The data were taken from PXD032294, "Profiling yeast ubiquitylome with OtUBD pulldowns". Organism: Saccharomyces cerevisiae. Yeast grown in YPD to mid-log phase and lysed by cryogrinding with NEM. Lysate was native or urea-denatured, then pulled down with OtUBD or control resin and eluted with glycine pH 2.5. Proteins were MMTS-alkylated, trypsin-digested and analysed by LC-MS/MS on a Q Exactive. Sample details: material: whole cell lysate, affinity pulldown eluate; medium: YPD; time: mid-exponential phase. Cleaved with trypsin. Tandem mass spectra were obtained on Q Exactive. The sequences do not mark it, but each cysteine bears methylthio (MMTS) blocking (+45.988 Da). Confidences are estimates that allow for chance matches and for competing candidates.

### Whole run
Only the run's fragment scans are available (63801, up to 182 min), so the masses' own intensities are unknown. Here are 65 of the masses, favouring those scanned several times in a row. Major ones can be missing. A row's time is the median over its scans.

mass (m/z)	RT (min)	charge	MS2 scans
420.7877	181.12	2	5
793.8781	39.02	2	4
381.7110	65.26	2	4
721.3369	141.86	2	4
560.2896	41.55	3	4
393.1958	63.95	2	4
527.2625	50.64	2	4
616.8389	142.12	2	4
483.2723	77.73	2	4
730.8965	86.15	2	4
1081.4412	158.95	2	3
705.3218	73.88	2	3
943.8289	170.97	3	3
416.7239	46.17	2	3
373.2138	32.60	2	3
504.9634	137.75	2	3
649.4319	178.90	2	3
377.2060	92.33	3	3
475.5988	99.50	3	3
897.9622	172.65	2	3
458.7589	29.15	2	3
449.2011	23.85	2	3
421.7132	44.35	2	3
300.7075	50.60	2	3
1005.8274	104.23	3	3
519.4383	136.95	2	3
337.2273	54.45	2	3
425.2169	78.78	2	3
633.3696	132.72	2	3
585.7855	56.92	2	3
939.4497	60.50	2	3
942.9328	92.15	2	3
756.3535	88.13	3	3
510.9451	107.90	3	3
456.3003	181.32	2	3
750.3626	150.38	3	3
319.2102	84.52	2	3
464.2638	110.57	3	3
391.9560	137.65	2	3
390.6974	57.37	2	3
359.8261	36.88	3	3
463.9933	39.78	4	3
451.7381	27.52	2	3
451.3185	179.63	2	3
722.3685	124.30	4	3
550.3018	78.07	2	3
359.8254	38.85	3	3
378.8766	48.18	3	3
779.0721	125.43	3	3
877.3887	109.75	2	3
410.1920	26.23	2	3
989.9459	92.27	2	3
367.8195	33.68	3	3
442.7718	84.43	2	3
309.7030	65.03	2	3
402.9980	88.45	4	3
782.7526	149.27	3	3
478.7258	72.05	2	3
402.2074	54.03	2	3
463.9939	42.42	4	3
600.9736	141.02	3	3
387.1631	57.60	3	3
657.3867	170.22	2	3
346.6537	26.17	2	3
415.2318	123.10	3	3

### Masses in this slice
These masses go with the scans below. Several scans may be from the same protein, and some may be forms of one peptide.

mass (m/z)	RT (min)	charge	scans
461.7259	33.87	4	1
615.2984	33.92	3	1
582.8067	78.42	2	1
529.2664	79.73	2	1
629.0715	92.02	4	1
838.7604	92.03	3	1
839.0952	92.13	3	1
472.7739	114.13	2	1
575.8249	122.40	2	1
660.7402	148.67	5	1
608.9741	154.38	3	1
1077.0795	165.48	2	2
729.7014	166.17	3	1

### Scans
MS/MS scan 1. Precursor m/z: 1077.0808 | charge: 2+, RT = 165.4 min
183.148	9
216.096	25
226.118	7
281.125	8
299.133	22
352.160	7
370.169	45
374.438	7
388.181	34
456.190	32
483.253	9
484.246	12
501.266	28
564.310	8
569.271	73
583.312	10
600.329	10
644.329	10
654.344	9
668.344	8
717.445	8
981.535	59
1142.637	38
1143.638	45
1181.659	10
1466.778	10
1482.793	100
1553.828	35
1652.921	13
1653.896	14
Proposed peptide: NTTAIVAPGFSLPYFINSLK
Reliability: fairly high, 90%
Protein: Sulfite reductase [NADPH] flavoprotein component (MET10, P39692)
Peak labels: b2 (216.096) | internal-APG (226.118) | b3-18 (299.133) | b4-18 (370.169) | b4 (388.181) | b5-18 (483.253) | b5 (501.266) | b6-17 (583.312) | b6 (600.329) | b7-17 (654.344) | y8 (981.535) | y10 (1181.659) | y13 (1482.793) | y14 (1553.828)

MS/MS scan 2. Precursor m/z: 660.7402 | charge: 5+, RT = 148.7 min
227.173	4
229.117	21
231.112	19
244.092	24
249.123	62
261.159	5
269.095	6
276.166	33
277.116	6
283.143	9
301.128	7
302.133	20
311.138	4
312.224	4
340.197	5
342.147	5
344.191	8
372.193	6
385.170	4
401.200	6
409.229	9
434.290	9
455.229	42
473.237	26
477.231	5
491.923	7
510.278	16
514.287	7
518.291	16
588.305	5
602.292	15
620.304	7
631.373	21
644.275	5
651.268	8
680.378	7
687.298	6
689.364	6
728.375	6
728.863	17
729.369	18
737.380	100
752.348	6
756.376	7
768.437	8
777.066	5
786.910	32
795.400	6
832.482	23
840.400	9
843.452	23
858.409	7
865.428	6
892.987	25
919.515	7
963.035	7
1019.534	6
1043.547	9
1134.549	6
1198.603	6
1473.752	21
Proposed peptide: EFLTFYGLNESDVVLVPNKDNHHLLETR
Reliability: high, 99%
Protein: Sulfite reductase [NADPH] flavoprotein component (MET10, P39692)
Peak labels: internal-LL (227.173) | internal-NE (244.092) | a2 (249.123) | internal-FL (261.159) | y2 (276.166) | b2 (277.116) | internal-FY-28 (283.143) | internal-SDV (302.133) | internal-FY (311.138) | internal-VVL (312.224) | internal-PNK (340.197) | b3-18 (372.193) | internal-SDVV (401.200) | b4-18 (473.237) | y12^3 (491.923) | y8^2 (510.278) | y4 (518.291) | b5-18 (620.304) | y5 (631.373) | y12-18^2 (728.375) | y12-17^2 (728.863) | y12-17^2 13C (729.369) | y12^2 (737.380) | y6 (768.437) | y20^3 (777.066) | y13^2 (786.910) | b7-18 (840.400) | y14^2 (843.452) | b7 (858.409) | y15^2 (892.987) | y8 (1019.534) | y18^2 (1043.547) | y9 (1134.549) | y12 (1473.752)

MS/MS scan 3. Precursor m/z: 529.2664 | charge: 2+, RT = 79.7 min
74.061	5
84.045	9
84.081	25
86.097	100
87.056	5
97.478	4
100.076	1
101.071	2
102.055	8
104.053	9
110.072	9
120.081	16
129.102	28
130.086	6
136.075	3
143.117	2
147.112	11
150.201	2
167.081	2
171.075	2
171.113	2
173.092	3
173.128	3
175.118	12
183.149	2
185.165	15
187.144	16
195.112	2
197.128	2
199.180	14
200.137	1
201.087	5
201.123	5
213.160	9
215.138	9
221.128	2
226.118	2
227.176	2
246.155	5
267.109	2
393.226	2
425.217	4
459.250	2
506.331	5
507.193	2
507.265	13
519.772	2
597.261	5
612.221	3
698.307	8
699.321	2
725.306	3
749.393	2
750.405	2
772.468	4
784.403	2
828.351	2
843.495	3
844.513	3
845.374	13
Proposed peptide: VLFTGDYSR
Reliability: medium, 65%
Protein: Endoribonuclease YSH1 (YSH1, Q06224), if the peptide is right
Peak labels: immonium T (74.061) | immonium L/I (86.097) | immonium F (120.081) | immonium Y (136.075) | y1 (175.118) | a2 (185.165) | b2 (213.160) | y3 (425.217) | y5 (597.261) | y6 (698.307) | y7-17 (828.351) | y7 (845.374)

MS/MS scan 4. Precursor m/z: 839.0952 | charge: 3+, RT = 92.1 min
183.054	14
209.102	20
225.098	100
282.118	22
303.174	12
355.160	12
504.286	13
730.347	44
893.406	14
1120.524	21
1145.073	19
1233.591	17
Proposed peptide: SHGLSPNLLHSHIQVYPEGSGQR isolated at M+2
Reliability: fairly high, 90%
Protein: Dolichyl-phosphate-mannose--protein mannosyltransferase 6 (PMT6, P42934)
Peak labels: b2 (225.098) | b3 (282.118) | y2 (303.174) | y7 (730.347) | y8 (893.406) | y10 (1120.524) | y21^2 (1145.073) | y11 (1233.591)

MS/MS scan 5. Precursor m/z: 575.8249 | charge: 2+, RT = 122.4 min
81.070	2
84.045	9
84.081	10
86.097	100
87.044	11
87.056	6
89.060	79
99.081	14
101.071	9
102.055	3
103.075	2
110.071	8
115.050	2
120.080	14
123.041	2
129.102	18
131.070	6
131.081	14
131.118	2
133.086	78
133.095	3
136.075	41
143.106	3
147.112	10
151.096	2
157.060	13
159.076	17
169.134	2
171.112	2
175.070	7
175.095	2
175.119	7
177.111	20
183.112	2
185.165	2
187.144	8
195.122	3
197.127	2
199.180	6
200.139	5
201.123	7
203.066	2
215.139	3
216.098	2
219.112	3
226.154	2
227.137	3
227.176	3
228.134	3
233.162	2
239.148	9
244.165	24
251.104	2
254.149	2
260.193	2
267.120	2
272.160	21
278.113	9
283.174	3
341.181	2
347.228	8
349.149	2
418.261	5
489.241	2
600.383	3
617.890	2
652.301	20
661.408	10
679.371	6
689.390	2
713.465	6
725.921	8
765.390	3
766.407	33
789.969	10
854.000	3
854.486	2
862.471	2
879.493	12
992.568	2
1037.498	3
Proposed peptide: SALLSNFASLK
Reliability: high, 99%
Protein: Endoribonuclease YSH1 (YSH1, Q06224)
Peak labels: immonium K-17 (84.081) | immonium L/I (86.097) | immonium N (87.056) | immonium F (120.080) | y1-18 (129.102) | a2 (131.081) | y1 (147.112) | b2 (159.076) | a3 (244.165) | b3-18 (254.149) | y2 (260.193) | b3 (272.160) | y5^2 (283.174) | y3 (347.228) | internal-SNF (349.149) | y4 (418.261) | y6 (679.371) | y7 (766.407) | y8-17 (862.471) | y8 (879.493) | y9 (992.568)

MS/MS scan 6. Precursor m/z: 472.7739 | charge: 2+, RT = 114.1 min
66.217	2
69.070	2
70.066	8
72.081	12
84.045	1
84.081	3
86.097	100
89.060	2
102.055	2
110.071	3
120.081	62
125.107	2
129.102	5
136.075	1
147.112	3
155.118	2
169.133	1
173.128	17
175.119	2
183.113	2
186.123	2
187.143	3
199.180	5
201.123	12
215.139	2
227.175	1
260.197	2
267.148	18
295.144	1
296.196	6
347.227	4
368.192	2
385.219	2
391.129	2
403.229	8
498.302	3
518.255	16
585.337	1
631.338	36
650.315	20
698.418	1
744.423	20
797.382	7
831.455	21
Proposed peptide: LSILDRLD
Reliability: high, 99%
Protein: AP-2 complex subunit sigma (APS2, Q00381)
Peak labels: immonium L/I (86.097) | a2 (173.128) | b2-18 (183.113) | internal-IL-28 (199.180) | b2 (201.123) | internal-IL (227.175) | b3-18 (296.196) | y3-18 (385.219) | y3 (403.229) | internal-ILDR (498.302) | y4 (518.255) | y5 (631.338) | b6 (698.418) | y6 (744.423) | y7 (831.455)

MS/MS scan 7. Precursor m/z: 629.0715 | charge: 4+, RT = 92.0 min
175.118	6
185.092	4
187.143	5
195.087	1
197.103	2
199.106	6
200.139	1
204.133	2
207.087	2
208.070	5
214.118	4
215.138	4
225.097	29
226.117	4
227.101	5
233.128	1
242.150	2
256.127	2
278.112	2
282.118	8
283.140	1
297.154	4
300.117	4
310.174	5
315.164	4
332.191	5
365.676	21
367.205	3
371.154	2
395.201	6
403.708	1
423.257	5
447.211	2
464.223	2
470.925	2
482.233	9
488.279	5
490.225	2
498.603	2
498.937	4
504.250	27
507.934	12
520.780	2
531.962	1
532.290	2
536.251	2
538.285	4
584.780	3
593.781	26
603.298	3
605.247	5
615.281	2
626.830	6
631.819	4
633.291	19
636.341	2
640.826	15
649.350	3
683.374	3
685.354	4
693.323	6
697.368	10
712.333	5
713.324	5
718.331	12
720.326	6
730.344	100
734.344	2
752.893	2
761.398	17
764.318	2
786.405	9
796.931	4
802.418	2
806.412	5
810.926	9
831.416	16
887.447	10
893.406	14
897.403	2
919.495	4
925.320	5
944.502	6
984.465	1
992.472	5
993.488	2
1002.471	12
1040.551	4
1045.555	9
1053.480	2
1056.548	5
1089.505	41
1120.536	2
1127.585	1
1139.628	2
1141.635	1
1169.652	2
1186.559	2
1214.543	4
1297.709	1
Proposed peptide: SHGLSPNLLHSHIQVYPEGSGQR
Reliability: high, 99%
Protein: Dolichyl-phosphate-mannose--protein mannosyltransferase 6 (PMT6, P42934)
Peak labels: y1 (175.118) | internal-SP (185.092) | internal-HG (195.087) | a2 (197.103) | internal-PE-28 (199.106) | b2-18 (207.087) | b2 (225.097) | internal-PE (227.101) | internal-IQ (242.150) | b3 (282.118) | y7^2 (365.676) | a4 (367.205) | b4 (395.201) | b8^2 (403.708) | y8^2 (447.211) | b5-18 (464.223) | b5 (482.233) | y5 (504.250) | b14^3 (507.934) | y6-18 (615.281) | b12-18^2 (631.819) | y6 (633.291) | b12^2 (640.826) | b7 (693.323) | b13^2 (697.368) | y7-18 (712.333) | y7-17 (713.324) | y7 (730.344) | b14^2 (761.398) | b15-17^2 (802.418) | b8 (806.412) | b15^2 (810.926) | y8 (893.406) | b9 (919.495) | y9 (992.472) | b10 (1056.548) | y10 (1120.536)
Probable co-eluting peptide: APSDTTFDLYK, 2+, precursor 629.30. Ions: b3 (256.127) | y2 (310.174) | b4 (371.154) | y3 (423.257) | y4 (538.285) | y5 (685.354) | y7 (887.447) | y8 (1002.471) | y9 (1089.505) | y10 (1186.559)

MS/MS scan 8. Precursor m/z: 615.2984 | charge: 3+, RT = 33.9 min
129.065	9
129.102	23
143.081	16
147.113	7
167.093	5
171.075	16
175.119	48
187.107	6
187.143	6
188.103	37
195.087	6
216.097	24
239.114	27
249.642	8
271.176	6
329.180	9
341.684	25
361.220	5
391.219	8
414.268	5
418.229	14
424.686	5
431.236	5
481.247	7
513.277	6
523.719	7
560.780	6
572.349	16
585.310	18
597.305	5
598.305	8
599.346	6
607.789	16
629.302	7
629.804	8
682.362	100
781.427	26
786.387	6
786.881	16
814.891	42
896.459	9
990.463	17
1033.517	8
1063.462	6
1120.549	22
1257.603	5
Proposed peptide: NTGSNLHSHDVPSHVSR
Reliability: high, 99%
Protein: Dolichyl-phosphate-mannose--protein mannosyltransferase 6 (PMT6, P42934)
Peak labels: y1 (175.119) | internal-VS (187.107) | a2 (188.103) | b2 (216.097) | y4^2 (249.642) | y6^2 (341.684) | y3 (361.220) | y7^2 (391.219) | y4-17 (481.247) | b10-17^2 (523.719) | y10^2 (560.780) | y5 (585.310) | y11^2 (629.302) | y11^2 13C (629.804) | y6 (682.362) | y7 (781.427) | y14^2 (786.387) | y15^2 (814.891) | y8 (896.459) | y9 (1033.517) | b10 (1063.462) | y10 (1120.549) | y11 (1257.603)

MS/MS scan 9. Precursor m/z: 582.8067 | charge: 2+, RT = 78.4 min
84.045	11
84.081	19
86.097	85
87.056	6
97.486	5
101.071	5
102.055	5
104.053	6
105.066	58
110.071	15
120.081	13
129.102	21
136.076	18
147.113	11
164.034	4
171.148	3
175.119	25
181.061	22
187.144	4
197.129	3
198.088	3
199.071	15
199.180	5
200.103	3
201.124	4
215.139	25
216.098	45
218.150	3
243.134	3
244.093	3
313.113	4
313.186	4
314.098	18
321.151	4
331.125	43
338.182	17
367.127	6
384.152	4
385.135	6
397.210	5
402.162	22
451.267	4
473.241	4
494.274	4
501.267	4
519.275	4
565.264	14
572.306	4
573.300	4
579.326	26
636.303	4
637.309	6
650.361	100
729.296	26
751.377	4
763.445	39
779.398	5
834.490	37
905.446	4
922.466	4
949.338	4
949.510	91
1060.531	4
Proposed peptide: SQDAIAQIYR
Reliability: high, 99%
Protein: AP-2 complex subunit sigma (APS2, Q00381)
Peak labels: immonium Q-17 (84.045) | immonium L/I (86.097) | immonium Q (101.071) | immonium Y (136.076) | y1 (175.119) | b2-18 (198.088) | b2-17 (199.071) | internal-AQ (200.103) | b2 (216.098) | internal-QD (244.093) | b3-18 (313.113) | internal-IAQ (313.186) | b3-17 (314.098) | b3 (331.125) | y2 (338.182) | b4-18 (384.152) | b4-17 (385.135) | b4 (402.162) | y3 (451.267) | y4 (579.326) | y5 (650.361) | y6 (763.445) | y7 (834.490) | y8 (949.510)

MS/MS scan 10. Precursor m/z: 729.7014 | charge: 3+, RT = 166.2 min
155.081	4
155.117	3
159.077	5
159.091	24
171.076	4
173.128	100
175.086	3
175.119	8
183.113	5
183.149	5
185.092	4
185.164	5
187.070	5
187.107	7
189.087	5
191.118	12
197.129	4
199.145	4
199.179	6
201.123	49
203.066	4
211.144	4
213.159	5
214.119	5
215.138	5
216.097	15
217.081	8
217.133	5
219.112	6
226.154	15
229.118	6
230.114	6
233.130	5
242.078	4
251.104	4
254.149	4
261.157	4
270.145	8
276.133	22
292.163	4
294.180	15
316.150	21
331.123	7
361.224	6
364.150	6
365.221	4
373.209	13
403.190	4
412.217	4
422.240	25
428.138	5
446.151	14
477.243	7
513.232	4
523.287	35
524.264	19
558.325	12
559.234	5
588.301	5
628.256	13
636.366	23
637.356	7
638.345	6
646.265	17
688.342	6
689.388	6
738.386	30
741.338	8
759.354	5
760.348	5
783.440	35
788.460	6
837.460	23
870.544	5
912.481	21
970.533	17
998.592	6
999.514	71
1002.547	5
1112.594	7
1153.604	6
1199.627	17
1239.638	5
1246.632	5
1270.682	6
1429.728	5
Proposed peptide: SIDSGADISAASISEFLTGAFK
Reliability: high, 99%
Protein: Sulfite reductase [NADPH] flavoprotein component (MET10, P39692)
Peak labels: internal-SA (159.077) | a2 (173.128) | y3^2 (183.113) | internal-AD (187.070) | internal-SE-28 (189.087) | internal-AF-28 (191.118) | internal-LT-18 (197.129) | b2 (201.123) | internal-DS (203.066) | internal-LT (215.138) | internal-SGA (216.097) | internal-SE (217.081) | internal-AF (219.112) | internal-ID (229.118) | internal-SAA (230.114) | internal-FL (261.157) | internal-GAF (276.133) | y2 (294.180) | b3 (316.150) | internal-DSGA (331.123) | internal-SEF (364.150) | y3 (365.221) | y4 (422.240) | b6-18 (513.232) | y5 (523.287) | b7-18 (628.256) | y6 (636.366) | b7 (646.265) | b8-18 (741.338) | b8 (759.354) | y7 (783.440) | y8 (912.481) | y9 (999.514) | y10 (1112.594) | y11 (1199.627) | y12 (1270.682)

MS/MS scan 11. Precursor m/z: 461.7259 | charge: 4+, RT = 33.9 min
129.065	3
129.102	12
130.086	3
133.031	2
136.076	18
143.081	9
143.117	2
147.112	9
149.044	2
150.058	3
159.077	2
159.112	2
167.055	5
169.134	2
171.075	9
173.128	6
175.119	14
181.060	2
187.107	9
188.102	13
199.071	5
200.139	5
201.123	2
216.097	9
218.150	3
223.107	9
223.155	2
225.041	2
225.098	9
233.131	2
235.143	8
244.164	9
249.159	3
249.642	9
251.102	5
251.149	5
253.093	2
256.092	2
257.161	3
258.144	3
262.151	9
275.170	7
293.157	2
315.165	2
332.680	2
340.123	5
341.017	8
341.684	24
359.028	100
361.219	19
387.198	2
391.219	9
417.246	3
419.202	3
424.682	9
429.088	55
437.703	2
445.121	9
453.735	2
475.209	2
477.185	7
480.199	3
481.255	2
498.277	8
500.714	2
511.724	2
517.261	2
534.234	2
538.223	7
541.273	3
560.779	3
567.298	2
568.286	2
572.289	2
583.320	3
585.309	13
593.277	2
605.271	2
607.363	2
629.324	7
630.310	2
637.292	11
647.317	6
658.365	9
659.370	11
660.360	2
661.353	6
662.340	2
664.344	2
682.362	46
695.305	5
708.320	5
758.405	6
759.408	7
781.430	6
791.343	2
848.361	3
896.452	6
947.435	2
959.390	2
The same neutral mass as scan 8, in a different charge state and at about the same time. Shared peaks include scan 8's y4^2, y5, y6, y6^2, y7, y7^2, y8 and y10^2.
Proposed peptide: NTGSNLHSHDVPSHVSR
Reliability: high, 99%
Protein: Dolichyl-phosphate-mannose--protein mannosyltransferase 6 (PMT6, P42934)
Peak labels: y1 (175.119) | a2 (188.102) | b2-17 (199.071) | b2 (216.097) | y4^2 (249.642) | b3-17 (256.092) | y2 (262.151) | y5^2 (293.157) | internal-SNL (315.165) | y6-18^2 (332.680) | internal-SHD (340.123) | y6^2 (341.684) | y3 (361.219) | y7^2 (391.219) | internal-HSHD (477.185) | y4-17 (481.255) | y4 (498.277) | y9^2 (517.261) | y10^2 (560.779) | y5-18 (567.298) | y5-17 (568.286) | y5 (585.309) | y6-18 (664.344) | y6 (682.362) | y7 (781.430) | y8 (896.452)

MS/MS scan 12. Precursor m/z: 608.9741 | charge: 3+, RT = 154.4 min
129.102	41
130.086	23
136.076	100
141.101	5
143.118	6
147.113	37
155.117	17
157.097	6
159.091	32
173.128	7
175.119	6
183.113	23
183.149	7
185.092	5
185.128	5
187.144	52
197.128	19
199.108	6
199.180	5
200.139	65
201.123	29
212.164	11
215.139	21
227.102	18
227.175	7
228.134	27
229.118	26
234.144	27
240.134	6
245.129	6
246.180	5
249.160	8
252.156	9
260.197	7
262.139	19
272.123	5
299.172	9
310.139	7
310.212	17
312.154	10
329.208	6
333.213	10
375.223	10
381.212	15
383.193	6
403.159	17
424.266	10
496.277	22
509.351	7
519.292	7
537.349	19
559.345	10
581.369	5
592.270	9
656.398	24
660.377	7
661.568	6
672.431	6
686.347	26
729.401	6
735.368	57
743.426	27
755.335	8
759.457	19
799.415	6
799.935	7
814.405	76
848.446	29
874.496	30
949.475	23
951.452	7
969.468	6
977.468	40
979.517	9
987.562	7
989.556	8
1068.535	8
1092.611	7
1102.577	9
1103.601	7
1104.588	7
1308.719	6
Proposed peptide: RPVAICAGYLSEWVSK
Reliability: high, 99%
Protein: Sterol-4-alpha-carboxylate 3-dehydrogenase ERG26, decarboxylating (ERG26, P53199)
Peak labels: y1-18 (129.102) | y1-17 (130.086) | immonium Y (136.076) | y1 (147.113) | immonium W (159.091) | y2 (234.144) | y3 (333.213) | internal-SEW (403.159) | b4 (424.266) | y4 (519.292) | b5 (537.349) | b6 (686.347) | y6 (735.368) | b8 (814.405) | y7 (848.446) | a9 (949.475) | b9 (977.468) | y9 (1068.535)

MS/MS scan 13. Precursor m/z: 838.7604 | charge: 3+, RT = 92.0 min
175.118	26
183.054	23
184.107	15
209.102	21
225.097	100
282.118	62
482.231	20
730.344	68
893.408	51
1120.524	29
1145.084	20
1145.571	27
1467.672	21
Proposed peptide: SHGLSPNLLHSHIQVYPEGSGQR isolated at M+1
Reliability: fairly high, 90%
Protein: Dolichyl-phosphate-mannose--protein mannosyltransferase 6 (PMT6, P42934)
Peak labels: y1 (175.118) | b2 (225.097) | b3 (282.118) | b5 (482.231) | y7 (730.344) | y8 (893.408) | y10 (1120.524) | y21^2 (1145.084)

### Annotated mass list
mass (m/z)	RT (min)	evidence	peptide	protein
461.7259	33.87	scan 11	NTGSNLHSHDVPSHVSR	PMT6
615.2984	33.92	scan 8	NTGSNLHSHDVPSHVSR	PMT6
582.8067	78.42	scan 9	SQDAIAQIYR	APS2
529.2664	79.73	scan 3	VLFTGDYSR (uncertain)	YSH1, if the peptide is right
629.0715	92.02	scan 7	SHGLSPNLLHSHIQVYPEGSGQR	PMT6
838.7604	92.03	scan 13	SHGLSPNLLHSHIQVYPEGSGQR isolated at M+1	PMT6
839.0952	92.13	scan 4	SHGLSPNLLHSHIQVYPEGSGQR isolated at M+2	PMT6
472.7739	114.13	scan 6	LSILDRLD	APS2
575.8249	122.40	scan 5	SALLSNFASLK	YSH1
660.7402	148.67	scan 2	EFLTFYGLNESDVVLVPNKDNHHLLETR	MET10
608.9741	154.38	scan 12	RPVAICAGYLSEWVSK	ERG26
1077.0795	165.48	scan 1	NTTAIVAPGFSLPYFINSLK	MET10
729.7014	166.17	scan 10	SIDSGADISAASISEFLTGAFK	MET10

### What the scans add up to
- Scans 1, 2 and 10: 3 peptides of Sulfite reductase [NADPH] flavoprotein component (MET10, P39692). These scans cover residues 95-114, 544-565 and 703-730 of its 1035 residues.
- Scans 4, 7, 8, 11 and 13: 2 peptides of Dolichyl-phosphate-mannose--protein mannosyltransferase 6 (PMT6, P42934). These scans cover residues 353-375 and 426-442 of its 759 residues.
- Scans 6 and 9: 2 peptides of AP-2 complex subunit sigma (APS2, Q00381). These scans cover residues 31-40 and 140-147 of its 147 residues.